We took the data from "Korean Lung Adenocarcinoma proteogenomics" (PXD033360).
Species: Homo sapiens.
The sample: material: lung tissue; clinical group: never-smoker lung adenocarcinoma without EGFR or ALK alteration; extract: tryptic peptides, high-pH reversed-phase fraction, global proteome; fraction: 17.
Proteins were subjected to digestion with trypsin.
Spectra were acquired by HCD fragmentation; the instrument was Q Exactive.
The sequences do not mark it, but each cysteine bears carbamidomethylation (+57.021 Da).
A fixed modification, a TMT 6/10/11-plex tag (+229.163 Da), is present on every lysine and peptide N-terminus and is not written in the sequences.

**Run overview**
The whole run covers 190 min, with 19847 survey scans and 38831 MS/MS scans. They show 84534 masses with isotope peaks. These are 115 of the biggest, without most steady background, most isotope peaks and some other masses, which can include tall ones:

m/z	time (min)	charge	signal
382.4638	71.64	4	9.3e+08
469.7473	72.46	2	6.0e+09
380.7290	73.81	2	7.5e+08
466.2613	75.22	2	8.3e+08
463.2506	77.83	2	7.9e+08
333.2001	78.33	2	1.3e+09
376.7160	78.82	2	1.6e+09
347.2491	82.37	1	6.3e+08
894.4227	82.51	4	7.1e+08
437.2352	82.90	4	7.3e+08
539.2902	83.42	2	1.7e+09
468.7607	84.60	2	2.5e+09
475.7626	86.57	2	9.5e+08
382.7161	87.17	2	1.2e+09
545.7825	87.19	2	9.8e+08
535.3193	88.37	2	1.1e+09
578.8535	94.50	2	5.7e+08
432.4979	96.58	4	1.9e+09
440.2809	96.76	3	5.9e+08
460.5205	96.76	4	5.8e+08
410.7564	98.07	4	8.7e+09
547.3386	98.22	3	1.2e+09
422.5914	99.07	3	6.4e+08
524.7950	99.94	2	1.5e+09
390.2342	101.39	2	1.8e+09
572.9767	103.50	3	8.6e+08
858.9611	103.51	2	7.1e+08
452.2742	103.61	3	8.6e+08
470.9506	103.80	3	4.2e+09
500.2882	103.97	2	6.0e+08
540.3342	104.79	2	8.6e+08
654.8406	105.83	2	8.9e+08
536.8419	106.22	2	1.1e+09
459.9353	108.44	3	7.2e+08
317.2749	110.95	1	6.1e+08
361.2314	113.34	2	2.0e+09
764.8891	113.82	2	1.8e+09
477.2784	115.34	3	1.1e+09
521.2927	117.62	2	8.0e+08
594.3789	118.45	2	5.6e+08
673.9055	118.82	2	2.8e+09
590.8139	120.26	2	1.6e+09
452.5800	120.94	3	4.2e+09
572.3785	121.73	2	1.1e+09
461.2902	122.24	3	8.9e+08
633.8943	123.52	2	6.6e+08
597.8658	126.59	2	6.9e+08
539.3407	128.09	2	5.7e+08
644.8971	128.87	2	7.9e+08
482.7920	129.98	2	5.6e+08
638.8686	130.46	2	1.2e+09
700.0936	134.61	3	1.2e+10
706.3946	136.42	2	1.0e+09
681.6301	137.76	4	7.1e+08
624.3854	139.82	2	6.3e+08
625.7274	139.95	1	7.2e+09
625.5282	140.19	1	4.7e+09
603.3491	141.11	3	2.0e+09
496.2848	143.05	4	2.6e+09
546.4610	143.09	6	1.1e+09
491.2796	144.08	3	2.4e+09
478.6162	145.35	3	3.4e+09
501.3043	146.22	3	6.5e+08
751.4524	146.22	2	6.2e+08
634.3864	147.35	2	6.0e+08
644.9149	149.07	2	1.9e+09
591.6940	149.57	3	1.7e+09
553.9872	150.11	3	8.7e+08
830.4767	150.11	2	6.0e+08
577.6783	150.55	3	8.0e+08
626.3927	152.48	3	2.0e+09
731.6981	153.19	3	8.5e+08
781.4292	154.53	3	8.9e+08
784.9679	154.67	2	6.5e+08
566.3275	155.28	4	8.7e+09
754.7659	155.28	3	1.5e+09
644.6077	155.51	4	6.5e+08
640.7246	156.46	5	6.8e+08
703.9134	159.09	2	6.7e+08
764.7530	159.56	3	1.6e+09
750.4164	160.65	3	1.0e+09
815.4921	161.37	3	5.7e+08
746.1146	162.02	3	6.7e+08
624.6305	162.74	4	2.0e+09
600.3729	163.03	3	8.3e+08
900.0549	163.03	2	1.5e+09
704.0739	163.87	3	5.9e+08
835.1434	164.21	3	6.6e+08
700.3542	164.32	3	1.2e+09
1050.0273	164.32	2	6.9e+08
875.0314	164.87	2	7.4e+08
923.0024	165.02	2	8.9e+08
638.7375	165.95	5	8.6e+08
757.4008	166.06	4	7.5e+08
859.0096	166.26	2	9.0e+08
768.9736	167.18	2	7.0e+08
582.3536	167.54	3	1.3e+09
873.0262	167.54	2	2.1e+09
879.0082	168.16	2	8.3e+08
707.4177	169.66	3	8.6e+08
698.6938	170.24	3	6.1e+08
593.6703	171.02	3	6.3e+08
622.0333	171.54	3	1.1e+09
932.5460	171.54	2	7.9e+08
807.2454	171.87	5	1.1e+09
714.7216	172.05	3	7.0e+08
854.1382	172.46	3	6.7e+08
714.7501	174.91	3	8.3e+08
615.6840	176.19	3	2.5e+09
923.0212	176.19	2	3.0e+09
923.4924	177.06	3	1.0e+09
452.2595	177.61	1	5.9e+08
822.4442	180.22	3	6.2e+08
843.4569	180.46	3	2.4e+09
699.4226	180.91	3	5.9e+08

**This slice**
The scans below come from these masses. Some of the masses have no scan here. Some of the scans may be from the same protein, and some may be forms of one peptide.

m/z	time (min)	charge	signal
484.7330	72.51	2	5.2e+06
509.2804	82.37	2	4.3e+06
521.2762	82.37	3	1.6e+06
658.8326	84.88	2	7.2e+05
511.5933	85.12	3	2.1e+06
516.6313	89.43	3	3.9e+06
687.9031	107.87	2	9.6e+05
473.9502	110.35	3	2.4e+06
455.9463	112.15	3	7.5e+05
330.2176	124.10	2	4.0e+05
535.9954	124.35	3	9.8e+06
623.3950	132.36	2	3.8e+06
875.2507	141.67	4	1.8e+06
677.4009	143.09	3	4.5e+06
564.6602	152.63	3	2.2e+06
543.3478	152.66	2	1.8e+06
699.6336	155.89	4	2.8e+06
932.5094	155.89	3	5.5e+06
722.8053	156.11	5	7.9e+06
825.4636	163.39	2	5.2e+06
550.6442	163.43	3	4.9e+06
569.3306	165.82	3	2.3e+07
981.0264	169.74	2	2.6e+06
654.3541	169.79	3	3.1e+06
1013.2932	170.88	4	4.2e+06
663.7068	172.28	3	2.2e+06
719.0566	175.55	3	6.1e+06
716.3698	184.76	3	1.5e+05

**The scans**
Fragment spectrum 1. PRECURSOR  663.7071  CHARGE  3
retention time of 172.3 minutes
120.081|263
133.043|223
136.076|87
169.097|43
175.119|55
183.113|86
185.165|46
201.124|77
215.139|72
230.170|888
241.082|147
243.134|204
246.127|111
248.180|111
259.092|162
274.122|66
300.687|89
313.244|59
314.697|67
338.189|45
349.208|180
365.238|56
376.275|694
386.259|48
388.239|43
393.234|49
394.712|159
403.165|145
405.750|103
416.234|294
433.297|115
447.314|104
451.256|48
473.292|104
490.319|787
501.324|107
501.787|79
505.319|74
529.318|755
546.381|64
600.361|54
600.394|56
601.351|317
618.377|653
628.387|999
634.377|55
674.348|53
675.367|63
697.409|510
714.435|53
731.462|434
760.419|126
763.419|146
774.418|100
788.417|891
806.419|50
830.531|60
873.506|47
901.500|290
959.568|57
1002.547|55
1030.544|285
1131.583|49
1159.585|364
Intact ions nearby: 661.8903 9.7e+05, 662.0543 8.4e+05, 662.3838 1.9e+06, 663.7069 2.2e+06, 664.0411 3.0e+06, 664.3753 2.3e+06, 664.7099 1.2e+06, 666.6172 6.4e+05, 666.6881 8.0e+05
Candidate: GELVCLEEVLQNK
P(correct): 0.99
From: RB1-inducible coiled-coil protein 1 (RB1CC1, Q8TDY2)
Explained peaks: Imm-C(cam) (133.04), int EL-28 (215.14), tag ion (230.17), int EE-18 (241.08), int EL (243.13), int CL-28 (246.13), int EE (259.09), int CL (274.12), y1 (376.28), a2 (388.24), int CLE (403.17), b2 (416.23), y2-17 (473.29), y2 (490.32), a3 (501.32), b3 (529.32), a4 (600.39), y8^2 (601.35), y3 (618.38), b4 (628.39), y4-17 (714.44), y4 (731.46), a5 (760.42), b5 (788.42), y5 (830.53), a6 (873.51), b6 (901.50), y6 (959.57), a7 (1002.55), b7 (1030.54), b8 (1159.59)

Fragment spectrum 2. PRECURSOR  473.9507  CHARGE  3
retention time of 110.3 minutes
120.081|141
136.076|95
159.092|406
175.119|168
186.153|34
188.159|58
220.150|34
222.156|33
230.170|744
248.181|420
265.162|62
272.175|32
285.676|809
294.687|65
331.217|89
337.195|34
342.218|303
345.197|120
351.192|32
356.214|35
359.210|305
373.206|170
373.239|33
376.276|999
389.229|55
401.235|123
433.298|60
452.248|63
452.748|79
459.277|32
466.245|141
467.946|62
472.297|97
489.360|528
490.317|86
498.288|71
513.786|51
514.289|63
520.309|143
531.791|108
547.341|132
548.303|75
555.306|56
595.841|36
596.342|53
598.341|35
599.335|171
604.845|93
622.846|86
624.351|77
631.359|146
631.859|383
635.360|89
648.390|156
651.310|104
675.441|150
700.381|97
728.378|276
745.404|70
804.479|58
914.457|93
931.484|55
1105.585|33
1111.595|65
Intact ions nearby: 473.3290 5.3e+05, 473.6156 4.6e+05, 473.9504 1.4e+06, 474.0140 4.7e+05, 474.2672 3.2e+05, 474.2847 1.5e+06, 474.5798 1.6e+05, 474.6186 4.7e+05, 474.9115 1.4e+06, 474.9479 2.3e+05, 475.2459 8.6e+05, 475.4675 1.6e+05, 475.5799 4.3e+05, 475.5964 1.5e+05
Candidate: WVTEWLK
P(correct): 0.95
From: Leucine-rich repeat transmembrane protein FLRT2 (FLRT2, O43155)
Explained peaks: Imm-W (159.09), tag ion (230.17), y1 (376.28), p-18^3 (467.95), y2 (489.36), y3 (675.44), b4 (745.40), y4 (804.48), b5 (931.48)

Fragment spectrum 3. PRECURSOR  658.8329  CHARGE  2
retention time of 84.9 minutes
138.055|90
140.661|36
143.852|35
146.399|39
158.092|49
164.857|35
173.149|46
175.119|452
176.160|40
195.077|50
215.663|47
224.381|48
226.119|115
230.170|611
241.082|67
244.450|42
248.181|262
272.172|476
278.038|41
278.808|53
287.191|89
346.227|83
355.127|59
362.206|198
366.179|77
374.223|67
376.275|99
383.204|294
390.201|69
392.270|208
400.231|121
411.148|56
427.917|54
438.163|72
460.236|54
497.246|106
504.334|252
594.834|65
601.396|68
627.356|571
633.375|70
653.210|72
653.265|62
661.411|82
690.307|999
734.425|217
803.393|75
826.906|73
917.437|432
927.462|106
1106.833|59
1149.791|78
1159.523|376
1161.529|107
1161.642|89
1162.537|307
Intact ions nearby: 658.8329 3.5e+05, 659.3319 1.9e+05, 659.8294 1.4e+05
Candidate: CGQDINPQR
P(correct): 0.95
From: Zinc finger FYVE domain-containing protein 26 (ZFYVE26, Q68DK2)
Explained peaks: y1-17 (158.09), y1 (175.12), int PQ (226.12), tag ion (230.17), a1 (362.21), y3-17 (383.20), b1 (390.20), y3 (400.23), y4-17 (497.25), y5 (627.36), b4 (690.31), b5 (803.39), b6 (917.44), y8 (927.46)

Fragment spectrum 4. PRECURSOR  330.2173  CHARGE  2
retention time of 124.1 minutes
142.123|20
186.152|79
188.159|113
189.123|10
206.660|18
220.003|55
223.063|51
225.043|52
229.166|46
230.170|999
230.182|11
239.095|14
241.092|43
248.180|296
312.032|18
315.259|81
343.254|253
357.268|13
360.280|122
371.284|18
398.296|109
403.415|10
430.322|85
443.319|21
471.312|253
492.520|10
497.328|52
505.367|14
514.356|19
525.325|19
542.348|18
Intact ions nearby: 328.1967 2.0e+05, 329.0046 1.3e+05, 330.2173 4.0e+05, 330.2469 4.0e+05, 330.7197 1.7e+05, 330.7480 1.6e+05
Candidate: not identified

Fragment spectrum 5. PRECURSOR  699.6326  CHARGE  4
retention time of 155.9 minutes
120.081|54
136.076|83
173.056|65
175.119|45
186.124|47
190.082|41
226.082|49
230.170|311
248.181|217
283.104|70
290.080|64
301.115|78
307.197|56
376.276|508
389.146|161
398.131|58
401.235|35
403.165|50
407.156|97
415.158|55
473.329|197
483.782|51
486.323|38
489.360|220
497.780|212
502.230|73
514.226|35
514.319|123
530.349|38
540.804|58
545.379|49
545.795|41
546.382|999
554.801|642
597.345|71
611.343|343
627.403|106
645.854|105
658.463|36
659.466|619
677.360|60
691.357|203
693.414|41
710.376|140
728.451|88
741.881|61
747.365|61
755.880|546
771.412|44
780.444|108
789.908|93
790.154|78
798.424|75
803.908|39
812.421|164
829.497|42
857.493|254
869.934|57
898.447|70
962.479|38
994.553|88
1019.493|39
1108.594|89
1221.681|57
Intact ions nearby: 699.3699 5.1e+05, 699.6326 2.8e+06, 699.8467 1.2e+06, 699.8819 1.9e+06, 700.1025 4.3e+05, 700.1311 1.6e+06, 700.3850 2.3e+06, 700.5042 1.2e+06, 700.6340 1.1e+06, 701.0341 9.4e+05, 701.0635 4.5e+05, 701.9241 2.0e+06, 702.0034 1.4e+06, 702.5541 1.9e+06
Candidate: NGLLTEHNICEIN(+0.98)GQNVIGLK
P(correct): 0.98
From: Syntenin-1 (SDCBP, O00560)
Explained peaks: int N(+0.98)G (173.06), tag ion (230.17), int CE (290.08), int N(+0.98)GQ (301.12), y1 (376.28), b2 (401.24), int ICE (403.17), int N(+0.98)GQN (415.16), a3 (486.32), y2 (489.36), b7^2 (497.78), b3 (514.32), b8-18^2 (545.80), y3 (546.38), b8^2 (554.80), b9^2 (611.34), b4 (627.40), y4 (659.47), b10^2 (691.36), b5 (728.45), b11-17^2 (747.37), b11^2 (755.88), b12-17^2 (803.91), b12^2 (812.42), a6 (829.50), b6 (857.49), b13^2 (869.93), b14^2 (898.45), b15^2 (962.48), b7 (994.55), b16^2 (1019.49), b8 (1108.59), b9 (1221.68)

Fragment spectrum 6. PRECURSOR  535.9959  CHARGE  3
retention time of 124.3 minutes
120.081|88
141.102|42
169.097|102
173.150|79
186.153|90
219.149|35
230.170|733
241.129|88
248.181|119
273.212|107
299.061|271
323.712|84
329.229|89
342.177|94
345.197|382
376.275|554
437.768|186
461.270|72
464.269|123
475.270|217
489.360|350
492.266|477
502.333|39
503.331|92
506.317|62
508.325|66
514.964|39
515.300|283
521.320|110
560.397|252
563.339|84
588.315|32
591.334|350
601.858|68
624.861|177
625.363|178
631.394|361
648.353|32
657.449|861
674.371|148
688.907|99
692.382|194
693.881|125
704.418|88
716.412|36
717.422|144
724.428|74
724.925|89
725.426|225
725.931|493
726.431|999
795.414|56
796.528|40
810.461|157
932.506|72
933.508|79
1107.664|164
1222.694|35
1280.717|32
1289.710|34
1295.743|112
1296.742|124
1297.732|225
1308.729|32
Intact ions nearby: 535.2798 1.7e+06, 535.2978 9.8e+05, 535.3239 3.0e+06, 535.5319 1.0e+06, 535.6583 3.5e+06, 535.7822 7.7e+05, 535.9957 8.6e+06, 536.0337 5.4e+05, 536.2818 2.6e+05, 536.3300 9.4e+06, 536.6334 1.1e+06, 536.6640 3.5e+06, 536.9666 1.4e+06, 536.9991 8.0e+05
Candidate: DFVTTRPALK
P(correct): 0.99
From: LINE-1 retrotransposable element ORF1 protein (L1RE1, Q9UN81)
Explained peaks: Imm-F (120.08), int PA-28 (141.10), int PA (169.10), tag ion (230.17), y4^2 (329.23), b1 (345.20), y1 (376.28), a2 (464.27), b6^2 (475.27), y2 (489.36), b2 (492.27), y7^2 (508.33), y3 (560.40), a3 (563.34), b3 (591.33), y9^2 (631.39), y4 (657.45), b4-18 (674.37), b4 (692.38), y5-17 (796.53), b6-17 (932.51), b6-17 isotope (933.51)

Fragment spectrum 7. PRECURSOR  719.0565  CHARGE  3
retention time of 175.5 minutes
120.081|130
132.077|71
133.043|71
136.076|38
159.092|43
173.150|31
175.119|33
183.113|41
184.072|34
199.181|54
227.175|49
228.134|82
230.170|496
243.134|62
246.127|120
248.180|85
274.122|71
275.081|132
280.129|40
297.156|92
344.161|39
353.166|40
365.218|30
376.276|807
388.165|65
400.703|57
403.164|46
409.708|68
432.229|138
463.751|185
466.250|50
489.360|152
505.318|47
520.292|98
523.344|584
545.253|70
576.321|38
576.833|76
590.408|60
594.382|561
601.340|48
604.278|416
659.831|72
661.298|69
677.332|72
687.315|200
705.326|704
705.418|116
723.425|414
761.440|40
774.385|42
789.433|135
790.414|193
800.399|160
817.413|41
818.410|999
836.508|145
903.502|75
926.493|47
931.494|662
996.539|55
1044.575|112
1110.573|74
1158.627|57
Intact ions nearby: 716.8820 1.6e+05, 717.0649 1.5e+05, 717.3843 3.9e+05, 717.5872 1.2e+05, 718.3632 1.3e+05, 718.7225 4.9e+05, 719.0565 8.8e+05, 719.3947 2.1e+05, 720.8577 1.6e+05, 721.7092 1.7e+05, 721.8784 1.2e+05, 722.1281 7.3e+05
Candidate: SDGDTILLNCLEAFK at M+1
P(correct): 0.99
From: Zinc finger FYVE domain-containing protein 26 (ZFYVE26, Q68DK2)
Explained peaks: Imm-F (120.08), Imm-C(cam) (133.04), int IL-28 (199.18), int IL (227.18), int LN (228.13), tag ion (230.17), int LE (243.13), int CL-28 (246.13), int CL (274.12), int NC (275.08), y1 (376.28), int LNC (388.17), int CLE (403.16), b2 (432.23), y2 (523.34), y3 (594.38), b4 (604.28), a5 (677.33), b5-18 (687.32), b5 (705.33), y4-18 (705.42), y4 (723.43), a6 (790.41), b6-18 (800.40), b6 (818.41), y5 (836.51), a7 (903.50), b7 (931.49), y6 (996.54), b8 (1044.58), y7 (1110.57), b9 (1158.63)

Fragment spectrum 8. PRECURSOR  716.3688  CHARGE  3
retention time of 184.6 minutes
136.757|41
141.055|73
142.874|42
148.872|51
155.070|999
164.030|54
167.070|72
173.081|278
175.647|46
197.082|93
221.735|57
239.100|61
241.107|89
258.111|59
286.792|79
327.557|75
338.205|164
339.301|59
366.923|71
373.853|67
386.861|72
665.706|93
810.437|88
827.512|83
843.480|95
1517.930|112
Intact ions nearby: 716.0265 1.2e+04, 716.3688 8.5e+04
Candidate: no reliable match

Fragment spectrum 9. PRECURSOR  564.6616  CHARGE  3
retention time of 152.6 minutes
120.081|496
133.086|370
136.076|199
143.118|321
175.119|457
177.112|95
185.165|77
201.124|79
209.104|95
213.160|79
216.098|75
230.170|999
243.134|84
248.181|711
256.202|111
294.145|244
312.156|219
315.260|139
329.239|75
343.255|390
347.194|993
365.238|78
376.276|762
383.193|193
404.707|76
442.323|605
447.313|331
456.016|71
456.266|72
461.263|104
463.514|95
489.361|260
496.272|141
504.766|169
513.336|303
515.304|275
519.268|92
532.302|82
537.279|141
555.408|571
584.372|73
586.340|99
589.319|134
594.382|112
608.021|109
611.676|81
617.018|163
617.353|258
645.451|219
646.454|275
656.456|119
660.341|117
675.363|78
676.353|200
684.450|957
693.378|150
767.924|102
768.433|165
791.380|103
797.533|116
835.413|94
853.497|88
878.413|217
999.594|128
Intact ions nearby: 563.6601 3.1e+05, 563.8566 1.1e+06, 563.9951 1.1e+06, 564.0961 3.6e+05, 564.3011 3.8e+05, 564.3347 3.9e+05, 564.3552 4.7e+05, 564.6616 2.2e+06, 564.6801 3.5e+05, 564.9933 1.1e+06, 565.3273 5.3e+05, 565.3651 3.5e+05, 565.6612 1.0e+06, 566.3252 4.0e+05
Candidate: LVLELSDSGAFRR
P(correct): 0.99
From: Adipocyte plasma membrane-associated protein (APMAP, Q9HDC9)
Explained peaks: Imm-F (120.08), y1 (175.12), int VL-28 (185.17), int LS (201.12), int VL (213.16), int SGA (216.10), tag ion (230.17), int LE (243.13), a1 (315.26), b1 (343.26), y6^2 (347.19), y7^2 (404.71), b2 (442.32), y3-17 (461.26), y9^2 (504.77), y4-17 (532.30), b3 (555.41), y5-17 (589.32), a4 (656.46), y12^2 (675.36), y6-17 (676.35), b4 (684.45), y6 (693.38), y7-17 (791.38), b5 (797.53), y8-17 (878.41), b7 (999.59)

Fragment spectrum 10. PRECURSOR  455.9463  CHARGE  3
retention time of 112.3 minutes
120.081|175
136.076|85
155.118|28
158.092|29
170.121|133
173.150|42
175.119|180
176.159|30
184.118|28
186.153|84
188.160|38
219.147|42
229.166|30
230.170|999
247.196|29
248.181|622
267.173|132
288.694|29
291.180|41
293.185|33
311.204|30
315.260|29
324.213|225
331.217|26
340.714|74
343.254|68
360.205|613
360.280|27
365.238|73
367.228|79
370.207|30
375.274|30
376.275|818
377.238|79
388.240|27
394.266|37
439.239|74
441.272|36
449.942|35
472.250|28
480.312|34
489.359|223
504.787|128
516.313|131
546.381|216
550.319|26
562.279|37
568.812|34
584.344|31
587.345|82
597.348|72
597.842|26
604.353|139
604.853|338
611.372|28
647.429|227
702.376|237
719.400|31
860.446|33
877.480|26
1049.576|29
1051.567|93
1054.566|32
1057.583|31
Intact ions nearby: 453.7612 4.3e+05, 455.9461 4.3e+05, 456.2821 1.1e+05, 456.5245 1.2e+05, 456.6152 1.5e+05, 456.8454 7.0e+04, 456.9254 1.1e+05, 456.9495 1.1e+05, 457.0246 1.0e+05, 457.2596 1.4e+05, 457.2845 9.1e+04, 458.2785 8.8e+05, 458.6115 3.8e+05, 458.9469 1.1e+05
Candidate: FRADTGLK
P(correct): 0.99
From: Serine/threonine-protein kinase MRCK beta (CDC42BPB, Q9Y5S2)
Explained peaks: Imm-F (120.08), tag ion (230.17), b2^2 (267.17), b4^2 (360.21), y1 (376.28), b1 (377.24), b6^2 (439.24), p-18^3 (449.94), y2 (489.36), b2-17 (516.31), y3 (546.38), b3-17 (587.35), y4 (647.43), b4-17 (702.38), b4 (719.40), b6-17 (860.45), b6 (877.48)

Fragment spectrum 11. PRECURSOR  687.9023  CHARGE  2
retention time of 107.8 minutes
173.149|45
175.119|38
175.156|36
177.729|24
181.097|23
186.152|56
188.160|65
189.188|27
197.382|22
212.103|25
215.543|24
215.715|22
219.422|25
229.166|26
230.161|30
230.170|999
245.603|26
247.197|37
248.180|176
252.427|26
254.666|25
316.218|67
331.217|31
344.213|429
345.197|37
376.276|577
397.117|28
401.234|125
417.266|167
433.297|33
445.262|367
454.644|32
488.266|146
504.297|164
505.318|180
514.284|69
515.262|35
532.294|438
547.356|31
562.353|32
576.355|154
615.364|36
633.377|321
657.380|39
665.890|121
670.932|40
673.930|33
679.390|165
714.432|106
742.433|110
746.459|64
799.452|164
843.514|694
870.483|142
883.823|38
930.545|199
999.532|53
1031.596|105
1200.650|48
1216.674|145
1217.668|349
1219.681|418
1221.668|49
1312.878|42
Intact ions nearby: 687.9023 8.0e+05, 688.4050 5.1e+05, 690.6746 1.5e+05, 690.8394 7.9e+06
Candidate: NTSPLGAEK
P(correct): 0.99
From: Nesprin-3 (SYNE3, Q6ZMZ3)
Explained peaks: tag ion (230.17), a1 (316.22), b1 (344.21), y1 (376.28), a2 (417.27), b2 (445.26), a3 (504.30), y2 (505.32), b3-18 (514.28), b3-17 (515.26), b3 (532.29), y3 (576.36), y4-18 (615.36), y4 (633.38), p-17^2 (679.39), a5 (714.43), b5 (742.43), y5 (746.46), b6 (799.45), y6 (843.51), b7 (870.48), y7 (930.55), b8 (999.53), y8 (1031.60)

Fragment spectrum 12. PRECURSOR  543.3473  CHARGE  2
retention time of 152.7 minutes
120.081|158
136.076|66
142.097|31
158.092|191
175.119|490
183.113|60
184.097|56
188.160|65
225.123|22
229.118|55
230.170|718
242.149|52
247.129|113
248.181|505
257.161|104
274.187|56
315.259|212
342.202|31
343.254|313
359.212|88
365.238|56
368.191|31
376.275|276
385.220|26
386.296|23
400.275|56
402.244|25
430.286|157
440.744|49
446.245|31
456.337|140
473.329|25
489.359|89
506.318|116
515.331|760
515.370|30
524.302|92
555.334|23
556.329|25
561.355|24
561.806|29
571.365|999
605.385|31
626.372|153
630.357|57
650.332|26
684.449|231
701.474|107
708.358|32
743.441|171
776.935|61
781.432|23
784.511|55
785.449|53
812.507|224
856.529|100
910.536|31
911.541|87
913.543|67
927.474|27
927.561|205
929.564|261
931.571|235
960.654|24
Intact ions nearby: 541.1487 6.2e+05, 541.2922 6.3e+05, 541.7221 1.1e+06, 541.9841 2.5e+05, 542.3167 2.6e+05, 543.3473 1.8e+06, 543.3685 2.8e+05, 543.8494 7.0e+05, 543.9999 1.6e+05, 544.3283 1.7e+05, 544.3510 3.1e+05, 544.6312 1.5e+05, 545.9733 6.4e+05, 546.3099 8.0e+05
Candidate: LLDLQVR
P(correct): 0.99
From: Nesprin-3 (SYNE3, Q6ZMZ3)
Explained peaks: y1-17 (158.09), y1 (175.12), int LD (229.12), tag ion (230.17), int LQ (242.15), y2-17 (257.16), y2 (274.19), a1 (315.26), int LDL (342.20), b1 (343.25), y3-17 (385.22), y3 (402.24), b2 (456.34), y4 (515.33), b3 (571.37), y5 (630.36), b4 (684.45), y6 (743.44), a5 (784.51), b5 (812.51)

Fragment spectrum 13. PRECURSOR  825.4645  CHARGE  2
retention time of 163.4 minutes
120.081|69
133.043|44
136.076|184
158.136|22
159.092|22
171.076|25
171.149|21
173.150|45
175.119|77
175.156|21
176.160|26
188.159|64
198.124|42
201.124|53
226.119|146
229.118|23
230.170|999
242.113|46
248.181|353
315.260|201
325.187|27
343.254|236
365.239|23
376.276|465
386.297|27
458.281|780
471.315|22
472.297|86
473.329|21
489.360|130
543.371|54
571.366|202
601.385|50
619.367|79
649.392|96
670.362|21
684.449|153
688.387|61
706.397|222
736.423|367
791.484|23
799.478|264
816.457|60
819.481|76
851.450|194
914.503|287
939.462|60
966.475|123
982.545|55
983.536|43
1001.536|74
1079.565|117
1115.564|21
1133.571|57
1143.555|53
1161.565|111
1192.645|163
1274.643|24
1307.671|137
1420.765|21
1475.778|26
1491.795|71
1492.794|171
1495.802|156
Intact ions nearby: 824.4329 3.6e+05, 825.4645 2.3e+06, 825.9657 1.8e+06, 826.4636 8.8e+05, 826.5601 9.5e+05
Candidate: IDLLDDSCIK
P(correct): 0.99
From: Ras-related protein Rab-23 (RAB23, Q9ULC3)
Explained peaks: Imm-C(cam) (133.04), int DL-28 (201.12), int DL (229.12), tag ion (230.17), a1 (315.26), b1 (343.25), y1 (376.28), b2 (458.28), y2 (489.36), a3 (543.37), b3 (571.37), y3 (649.39), b4 (684.45), y4 (736.42), b5 (799.48), p-18^2 (816.46), y5 (851.45), b6 (914.50), y6 (966.48), b7 (1001.54), y7 (1079.57), a8 (1133.57), b8-18 (1143.56), b8 (1161.57), y8 (1192.65), b9 (1274.64), y9 (1307.67)

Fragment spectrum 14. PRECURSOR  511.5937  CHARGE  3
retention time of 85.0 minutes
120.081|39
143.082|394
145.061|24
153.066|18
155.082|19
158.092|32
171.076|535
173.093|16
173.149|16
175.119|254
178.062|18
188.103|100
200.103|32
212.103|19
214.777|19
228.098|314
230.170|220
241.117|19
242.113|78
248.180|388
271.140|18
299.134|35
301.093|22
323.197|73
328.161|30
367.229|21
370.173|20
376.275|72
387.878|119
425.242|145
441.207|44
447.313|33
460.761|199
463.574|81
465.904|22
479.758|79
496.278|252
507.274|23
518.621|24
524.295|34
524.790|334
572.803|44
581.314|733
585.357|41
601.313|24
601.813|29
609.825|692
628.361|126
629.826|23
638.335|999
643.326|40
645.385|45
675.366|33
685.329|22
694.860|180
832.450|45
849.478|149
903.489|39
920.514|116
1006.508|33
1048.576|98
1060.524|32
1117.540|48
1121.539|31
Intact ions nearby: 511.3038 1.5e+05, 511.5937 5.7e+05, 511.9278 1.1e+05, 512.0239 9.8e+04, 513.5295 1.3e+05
Candidate: not identified

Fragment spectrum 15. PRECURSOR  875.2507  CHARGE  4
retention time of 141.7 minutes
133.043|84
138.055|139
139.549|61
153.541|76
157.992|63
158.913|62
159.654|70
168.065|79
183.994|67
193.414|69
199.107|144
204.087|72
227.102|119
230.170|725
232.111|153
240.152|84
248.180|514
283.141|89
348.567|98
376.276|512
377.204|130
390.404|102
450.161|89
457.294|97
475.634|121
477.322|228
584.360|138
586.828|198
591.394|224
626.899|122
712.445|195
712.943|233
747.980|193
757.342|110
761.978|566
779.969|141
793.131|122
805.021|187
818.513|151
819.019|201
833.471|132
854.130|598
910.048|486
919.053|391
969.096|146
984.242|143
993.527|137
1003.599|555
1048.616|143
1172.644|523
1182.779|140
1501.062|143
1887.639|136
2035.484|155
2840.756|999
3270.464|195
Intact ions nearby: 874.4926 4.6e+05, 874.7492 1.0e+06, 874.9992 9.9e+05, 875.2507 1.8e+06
Candidate: KRPLLDNQVINSVCVQPELQNNTK at M+3
P(correct): 0.90
From: Polyhomeotic-like protein 3 (PHC3, Q8NDX5)
Explained peaks: Imm-C(cam) (133.04), tag ion (230.17), y1 (376.28), y2 (477.32), y8^2 (586.83), b6^2 (591.39), b8^2 (712.45), b8^2 isotope (712.94), b9^2 (761.98), b10^2 (818.51), b10^2 isotope (819.02), y5 (833.47), b12-18^2 (910.05), b12^2 (919.05), b14^2 (1048.62), y8 (1172.64)

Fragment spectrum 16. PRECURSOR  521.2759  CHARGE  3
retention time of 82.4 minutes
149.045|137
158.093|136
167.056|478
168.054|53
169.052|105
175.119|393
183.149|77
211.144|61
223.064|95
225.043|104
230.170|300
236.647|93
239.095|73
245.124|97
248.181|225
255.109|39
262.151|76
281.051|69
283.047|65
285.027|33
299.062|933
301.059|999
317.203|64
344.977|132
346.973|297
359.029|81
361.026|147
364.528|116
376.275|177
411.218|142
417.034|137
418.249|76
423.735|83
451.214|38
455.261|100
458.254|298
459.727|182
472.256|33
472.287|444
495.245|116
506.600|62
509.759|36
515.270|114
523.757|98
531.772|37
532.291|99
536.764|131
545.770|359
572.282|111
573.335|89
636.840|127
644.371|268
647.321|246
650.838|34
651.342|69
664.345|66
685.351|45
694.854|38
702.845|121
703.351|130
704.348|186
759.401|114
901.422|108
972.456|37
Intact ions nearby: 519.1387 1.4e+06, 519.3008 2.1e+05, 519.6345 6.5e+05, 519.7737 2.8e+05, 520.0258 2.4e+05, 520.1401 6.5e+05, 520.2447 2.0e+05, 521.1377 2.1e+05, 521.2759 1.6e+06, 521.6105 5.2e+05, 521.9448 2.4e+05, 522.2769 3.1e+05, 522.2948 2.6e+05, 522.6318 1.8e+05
Candidate: STNDRDATPLSR
P(correct): 0.99
From: Nucleosome-remodeling factor subunit BPTF (BPTF, Q12830)
Explained peaks: y1-17 (158.09), y1 (175.12), tag ion (230.17), y4^2 (236.65), y2-17 (245.12), y2 (262.15), b1 (317.20), b2 (418.25), b6-17^2 (451.21), y4-17 (455.26), y8^2 (458.25), b6^2 (459.73), y4 (472.29), b7^2 (495.25), p-18^3 (515.27), b3 (532.29), b8-18^2 (536.76), b8^2 (545.77), y5 (573.34), y6 (644.37), b4 (647.32), b10^2 (650.84), b11-18^2 (685.35), y7 (759.40), b6-17 (901.42), b7-17 (972.46)

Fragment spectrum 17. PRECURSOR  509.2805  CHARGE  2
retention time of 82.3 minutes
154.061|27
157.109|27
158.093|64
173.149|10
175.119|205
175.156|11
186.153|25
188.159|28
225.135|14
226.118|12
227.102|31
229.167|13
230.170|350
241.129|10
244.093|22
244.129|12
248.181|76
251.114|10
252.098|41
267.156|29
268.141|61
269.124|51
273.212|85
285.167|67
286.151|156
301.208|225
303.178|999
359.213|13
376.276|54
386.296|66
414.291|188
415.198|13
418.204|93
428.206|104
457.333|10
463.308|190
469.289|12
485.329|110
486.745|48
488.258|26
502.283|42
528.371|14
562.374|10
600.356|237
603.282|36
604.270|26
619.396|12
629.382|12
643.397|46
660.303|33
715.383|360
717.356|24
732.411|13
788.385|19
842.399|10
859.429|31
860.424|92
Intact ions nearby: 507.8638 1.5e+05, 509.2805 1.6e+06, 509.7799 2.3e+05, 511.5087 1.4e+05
Candidate: AIADDQR
P(correct): 0.99
From: Ubiquitin conjugation factor E4 B (UBE4B, O95155)
Explained peaks: y1-18 (157.11), y1-17 (158.09), y1 (175.12), tag ion (230.17), int DQ (244.09), a1 (273.21), y2-18 (285.17), y2-17 (286.15), b1 (301.21), y2 (303.18), a2 (386.30), b2 (414.29), y3 (418.20), a3 (457.33), b3 (485.33), b4 (600.36), y5 (604.27), b5 (715.38), y6 (717.36)

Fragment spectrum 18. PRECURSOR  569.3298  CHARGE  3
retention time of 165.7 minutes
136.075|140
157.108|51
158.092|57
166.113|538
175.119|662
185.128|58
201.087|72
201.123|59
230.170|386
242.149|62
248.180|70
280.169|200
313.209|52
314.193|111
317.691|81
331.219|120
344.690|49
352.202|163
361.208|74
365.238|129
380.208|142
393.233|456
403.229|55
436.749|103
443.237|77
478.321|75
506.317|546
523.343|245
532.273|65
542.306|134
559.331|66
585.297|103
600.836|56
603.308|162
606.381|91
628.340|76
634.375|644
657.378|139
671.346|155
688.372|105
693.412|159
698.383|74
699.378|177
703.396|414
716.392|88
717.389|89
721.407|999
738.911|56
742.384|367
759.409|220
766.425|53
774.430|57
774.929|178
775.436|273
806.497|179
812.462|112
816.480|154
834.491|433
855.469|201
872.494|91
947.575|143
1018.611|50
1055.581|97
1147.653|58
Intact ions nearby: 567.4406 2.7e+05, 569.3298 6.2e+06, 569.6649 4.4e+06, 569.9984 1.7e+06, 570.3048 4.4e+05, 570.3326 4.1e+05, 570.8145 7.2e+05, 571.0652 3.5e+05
Candidate: YLQSLLAEVERR
P(correct): 0.99
From: Luc7-like protein 3 (LUC7L3, O95232)
Explained peaks: Imm-Y (136.08), y1-18 (157.11), y1-17 (158.09), y2^2 (166.11), y1 (175.12), int LA (185.13), int AE (201.09), int SL (201.12), tag ion (230.17), int LQ (242.15), y4^2 (280.17), y2-18 (313.21), y2-17 (314.19), y2 (331.22), y5^2 (344.69), a1 (365.24), y6^2 (380.21), b1 (393.23), y7^2 (436.75), y3-17 (443.24), a2 (478.32), b2 (506.32), y4-17 (542.31), y4 (559.33), y10^2 (600.84), a3 (606.38), b3 (634.38), y11^2 (657.38), y5-17 (671.35), y5 (688.37), a4 (693.41), b4-18 (703.40), b4 (721.41), y6-17 (742.38), y6 (759.41), a5 (806.50), b5-18 (816.48), b5 (834.49), y7-17 (855.47), y7 (872.49), b6 (947.58), b7 (1018.61), y9-17 (1055.58), b8 (1147.65)

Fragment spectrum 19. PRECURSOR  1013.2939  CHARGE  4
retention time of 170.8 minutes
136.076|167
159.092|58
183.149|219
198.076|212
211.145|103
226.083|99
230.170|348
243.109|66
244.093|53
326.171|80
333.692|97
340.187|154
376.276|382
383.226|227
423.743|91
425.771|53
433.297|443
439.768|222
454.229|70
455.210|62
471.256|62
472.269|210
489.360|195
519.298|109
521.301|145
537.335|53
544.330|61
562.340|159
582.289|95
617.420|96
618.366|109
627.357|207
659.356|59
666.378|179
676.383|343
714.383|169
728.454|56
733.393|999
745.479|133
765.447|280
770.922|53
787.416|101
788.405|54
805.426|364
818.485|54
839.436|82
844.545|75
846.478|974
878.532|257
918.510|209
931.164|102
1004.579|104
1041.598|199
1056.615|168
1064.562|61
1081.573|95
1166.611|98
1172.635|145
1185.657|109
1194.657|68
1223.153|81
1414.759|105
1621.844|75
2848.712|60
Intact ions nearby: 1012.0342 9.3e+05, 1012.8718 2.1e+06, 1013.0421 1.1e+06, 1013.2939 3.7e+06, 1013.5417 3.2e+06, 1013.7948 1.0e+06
Candidate: TSTVDLPIENQLLWQIDREM(+15.99)LNLYIENEGK at M+1
P(correct): 0.80
Runners-up: TSTVDLPIENQLLW(+15.99)QIDREMLNLYIENEGK at M+1 (prob. 0.05); anything else (prob. 0.15)
The doubt is over which residue is modified.
From: Heat shock 70 kDa protein 4 (HSPA4, P34932)
Explained peaks, taking the likeliest candidate: Imm-Y (136.08), Imm-W (159.09), int LP-28 (183.15), int LP (211.15), int EN-18 (226.08), tag ion (230.17), int NQ (243.11), int EN (244.09), int DLP (326.17), int PIE (340.19), y1 (376.28), y2 (433.30), int PIEN (454.23), b3 (519.30), y3-18 (544.33), y3 (562.34), int PIENQ (582.29), b4 (618.37), y4-17 (659.36), y4 (676.38), b5 (733.39), y5-18 (787.42), y5-17 (788.41), y5 (805.43), a6 (818.49), b6 (846.48), y6 (918.51), b8 (1056.62), y7 (1081.57), b9 (1185.66), y8 (1194.66)

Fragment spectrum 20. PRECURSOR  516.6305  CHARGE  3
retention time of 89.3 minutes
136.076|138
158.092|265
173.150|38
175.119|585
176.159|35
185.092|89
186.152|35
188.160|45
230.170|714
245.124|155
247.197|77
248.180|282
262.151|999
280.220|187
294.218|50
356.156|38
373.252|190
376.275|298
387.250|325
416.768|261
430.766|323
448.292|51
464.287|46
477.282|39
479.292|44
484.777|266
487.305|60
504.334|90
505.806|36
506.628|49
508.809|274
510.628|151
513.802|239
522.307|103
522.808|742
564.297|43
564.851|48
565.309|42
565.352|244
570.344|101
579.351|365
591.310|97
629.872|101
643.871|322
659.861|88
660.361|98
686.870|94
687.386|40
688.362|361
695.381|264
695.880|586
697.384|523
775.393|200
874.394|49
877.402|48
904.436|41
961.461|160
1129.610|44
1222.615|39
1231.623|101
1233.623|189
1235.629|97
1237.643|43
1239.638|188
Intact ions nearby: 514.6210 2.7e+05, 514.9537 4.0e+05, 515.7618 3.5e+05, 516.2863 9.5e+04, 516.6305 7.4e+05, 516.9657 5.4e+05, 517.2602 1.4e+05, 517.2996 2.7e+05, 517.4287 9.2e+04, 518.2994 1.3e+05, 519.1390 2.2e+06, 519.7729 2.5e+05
Candidate: KGESPSLESR
P(correct): 0.99
From: Polyhomeotic-like protein 3 (PHC3, Q8NDX5)
Explained peaks: y1-17 (158.09), y1 (175.12), int SP (185.09), tag ion (230.17), y2-17 (245.12), y2 (262.15), b1^2 (294.22), b3^2 (387.25), b4^2 (430.77), b5^2 (479.29), p-18^3 (510.63), b6-18^2 (513.80), b6^2 (522.81), b7-18^2 (570.34), b7^2 (579.35), y5 (591.31), b8^2 (643.87), b9^2 (687.39), y6 (688.36), y7 (775.39), y8 (904.44), y9 (961.46)

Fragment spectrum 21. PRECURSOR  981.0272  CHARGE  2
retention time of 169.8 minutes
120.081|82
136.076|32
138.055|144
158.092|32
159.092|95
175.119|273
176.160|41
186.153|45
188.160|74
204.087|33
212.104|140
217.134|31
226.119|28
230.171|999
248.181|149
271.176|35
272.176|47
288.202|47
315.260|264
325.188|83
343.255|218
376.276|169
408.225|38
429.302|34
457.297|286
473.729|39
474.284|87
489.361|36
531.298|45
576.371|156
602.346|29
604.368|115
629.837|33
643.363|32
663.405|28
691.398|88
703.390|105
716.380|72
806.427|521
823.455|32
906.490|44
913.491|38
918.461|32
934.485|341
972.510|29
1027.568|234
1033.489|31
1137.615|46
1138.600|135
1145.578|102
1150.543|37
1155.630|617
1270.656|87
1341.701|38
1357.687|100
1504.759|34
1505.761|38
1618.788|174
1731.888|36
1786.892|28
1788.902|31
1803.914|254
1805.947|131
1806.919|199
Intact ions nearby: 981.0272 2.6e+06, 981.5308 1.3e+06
Candidate: LNFSDQPNLTQWIR
P(correct): 0.99
From: E3 ubiquitin-protein ligase UBR2 (UBR2, Q8IWV8)
Explained peaks: Imm-F (120.08), y1-17 (158.09), Imm-W (159.09), y1 (175.12), int PN (212.10), int QP (226.12), tag ion (230.17), y2-17 (271.18), y2 (288.20), a1 (315.26), int PNL (325.19), b1 (343.26), a2 (429.30), b2 (457.30), y3 (474.28), a3 (576.37), y4 (602.35), b3 (604.37), a4 (663.41), b4 (691.40), y5 (703.39), b5 (806.43), a6 (906.49), y7-17 (913.49), b6 (934.49), p-17^2 (972.51), y8 (1027.57), y9-18 (1137.62), y9-17 (1138.60), b8 (1145.58), y9 (1155.63), y10 (1270.66), b10-18 (1341.70), y11 (1357.69), y12 (1504.76), y12 isotope (1505.76), y13 (1618.79)

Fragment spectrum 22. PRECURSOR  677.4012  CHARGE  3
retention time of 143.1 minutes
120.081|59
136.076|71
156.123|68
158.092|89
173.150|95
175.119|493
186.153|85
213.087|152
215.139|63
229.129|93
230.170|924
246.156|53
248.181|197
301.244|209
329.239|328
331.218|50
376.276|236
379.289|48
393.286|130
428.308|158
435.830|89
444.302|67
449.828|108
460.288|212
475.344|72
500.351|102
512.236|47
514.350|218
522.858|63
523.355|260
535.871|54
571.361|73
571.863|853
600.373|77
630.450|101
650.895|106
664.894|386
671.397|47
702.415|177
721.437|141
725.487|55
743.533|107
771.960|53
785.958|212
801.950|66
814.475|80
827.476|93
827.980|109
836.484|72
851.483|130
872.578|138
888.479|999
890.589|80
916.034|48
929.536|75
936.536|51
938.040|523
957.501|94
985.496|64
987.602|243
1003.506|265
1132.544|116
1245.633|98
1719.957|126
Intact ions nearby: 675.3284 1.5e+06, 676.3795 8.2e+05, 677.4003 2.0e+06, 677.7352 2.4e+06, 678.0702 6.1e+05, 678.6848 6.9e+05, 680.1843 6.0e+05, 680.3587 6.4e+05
Candidate: VVKLEN(+0.98)GEIETIAR
P(correct): 0.99
From: Adipocyte plasma membrane-associated protein (APMAP, Q9HDC9)
Explained peaks: y1-17 (158.09), y1 (175.12), int TI (215.14), y2-17 (229.13), tag ion (230.17), y2 (246.16), a1 (301.24), b1 (329.24), b3^2 (393.29), b2 (428.31), b4^2 (449.83), y4 (460.29), b5^2 (514.35), b6^2 (571.86), b7^2 (600.37), b8^2 (664.89), p-18^3 (671.40), y6 (702.42), b9^2 (721.44), b10^2 (785.96), y12^2 (801.95), b11-18^2 (827.48), b11-18^2 isotope (827.98), b11^2 (836.48), y13^2 (851.48), y8 (888.48), y9-18 (985.50), y9 (1003.51), y10 (1132.54), y11 (1245.63)

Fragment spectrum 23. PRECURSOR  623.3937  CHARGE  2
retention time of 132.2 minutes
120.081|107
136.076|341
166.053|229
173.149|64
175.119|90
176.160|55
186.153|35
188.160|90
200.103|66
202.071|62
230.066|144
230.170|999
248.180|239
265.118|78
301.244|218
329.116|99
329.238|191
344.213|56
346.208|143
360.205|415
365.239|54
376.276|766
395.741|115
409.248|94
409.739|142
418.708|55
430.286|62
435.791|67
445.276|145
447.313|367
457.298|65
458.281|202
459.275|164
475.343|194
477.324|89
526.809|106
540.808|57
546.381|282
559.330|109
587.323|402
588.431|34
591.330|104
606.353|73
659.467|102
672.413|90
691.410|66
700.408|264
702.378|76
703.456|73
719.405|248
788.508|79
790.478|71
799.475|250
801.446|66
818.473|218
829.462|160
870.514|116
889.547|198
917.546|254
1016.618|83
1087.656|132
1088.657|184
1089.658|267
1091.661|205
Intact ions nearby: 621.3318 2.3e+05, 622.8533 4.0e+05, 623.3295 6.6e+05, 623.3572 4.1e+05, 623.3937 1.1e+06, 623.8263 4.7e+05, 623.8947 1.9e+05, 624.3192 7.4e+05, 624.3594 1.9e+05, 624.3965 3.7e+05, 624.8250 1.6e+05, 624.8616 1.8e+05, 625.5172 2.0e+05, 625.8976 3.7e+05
Candidate: VEEIVAK
P(correct): 0.60
Runners-up: VEELVAK (prob. 0.35)
Mass alone cannot separate the I and L versions.
From: Ubiquitin conjugation factor E4 B (UBE4B, O95155) (or a close relative)
Explained peaks, taking the likeliest candidate: tag ion (230.17), a1 (301.24), b1 (329.24), y1 (376.28), a2 (430.29), y2 (447.31), b2 (458.28), y6^2 (459.28), y3 (546.38), a3 (559.33), b3 (587.32), y4 (659.47), a4 (672.41), b4 (700.41), y5 (788.51), b5 (799.48), b6 (870.51), y6 (917.55)

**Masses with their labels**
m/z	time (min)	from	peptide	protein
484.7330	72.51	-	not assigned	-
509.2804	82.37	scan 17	AIADDQR	UBE4B
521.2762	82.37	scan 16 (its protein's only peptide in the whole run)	STNDRDATPLSR	BPTF (rests on one peptide)
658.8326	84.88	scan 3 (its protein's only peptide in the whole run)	CGQDINPQR	ZFYVE26 (rests on one peptide)
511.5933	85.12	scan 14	not assigned	-
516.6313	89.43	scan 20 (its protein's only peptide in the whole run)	KGESPSLESR	PHC3 (rests on one peptide)
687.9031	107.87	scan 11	NTSPLGAEK	SYNE3
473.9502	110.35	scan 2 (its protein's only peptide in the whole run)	WVTEWLK	FLRT2 (rests on one peptide)
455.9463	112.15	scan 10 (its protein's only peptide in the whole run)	FRADTGLK	CDC42BPB (rests on one peptide)
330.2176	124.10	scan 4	not assigned	-
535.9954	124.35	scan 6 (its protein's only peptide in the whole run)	DFVTTRPALK	L1RE1 (rests on one peptide)
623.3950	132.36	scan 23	VEEIVAK (I or L uncertain)	UBE4B (or a close relative)
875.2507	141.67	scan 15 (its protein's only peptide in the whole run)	KRPLLDNQVINSVCVQPELQNNTK at M+3	PHC3 (rests on one peptide)
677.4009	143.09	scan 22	VVKLEN(+0.98)GEIETIAR	APMAP
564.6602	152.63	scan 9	LVLELSDSGAFRR	APMAP
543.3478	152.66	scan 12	LLDLQVR	SYNE3
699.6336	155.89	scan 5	NGLLTEHNICEIN(+0.98)GQNVIGLK	SDCBP
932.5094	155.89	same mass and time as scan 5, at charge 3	NGLLTEHNICEIN(+0.98)GQNVIGLK	SDCBP
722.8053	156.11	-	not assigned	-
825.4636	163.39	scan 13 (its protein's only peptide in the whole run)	IDLLDDSCIK	RAB23 (rests on one peptide)
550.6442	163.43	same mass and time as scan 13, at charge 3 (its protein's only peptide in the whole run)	IDLLDDSCIK	RAB23 (rests on one peptide)
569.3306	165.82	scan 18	YLQSLLAEVERR	LUC7L3
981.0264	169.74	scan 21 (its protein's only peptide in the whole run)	LNFSDQPNLTQWIR	UBR2 (rests on one peptide)
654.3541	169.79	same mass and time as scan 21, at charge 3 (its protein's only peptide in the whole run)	LNFSDQPNLTQWIR	UBR2 (rests on one peptide)
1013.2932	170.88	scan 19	TSTVDLPIENQLLWQIDREM(+15.99)LNLYIENEGK at M+1 (site uncertain)	HSPA4
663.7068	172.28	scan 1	GELVCLEEVLQNK	RB1CC1
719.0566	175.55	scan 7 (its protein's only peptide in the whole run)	SDGDTILLNCLEAFK at M+1	ZFYVE26 (rests on one peptide)
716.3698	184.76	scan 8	not assigned	-

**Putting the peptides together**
- Scans 3 and 7: 2 peptides of Zinc finger FYVE domain-containing protein 26 (ZFYVE26, Q68DK2). These scans cover residues 66-74 and 2438-2452 of its 2539 residues.
- Scans 9 and 22: 2 peptides of Adipocyte plasma membrane-associated protein (APMAP, Q9HDC9). These scans cover residues 121-134 and 363-375 of its 416 residues.
- Scans 11 and 12: 2 peptides of Nesprin-3 (SYNE3, Q6ZMZ3). These scans cover residues 289-297 and 564-570 of its 975 residues.
- Scans 15 and 20: 2 peptides of Polyhomeotic-like protein 3 (PHC3, Q8NDX5). These scans cover residues 269-278 and 733-756 of its 983 residues.
- Scans 17 and 23: 2 peptides of Ubiquitin conjugation factor E4 B (UBE4B, O95155). These scans cover residues 1170-1176 and 1211-1217 of its 1302 residues. 1 of the peptides could also come from a close relative.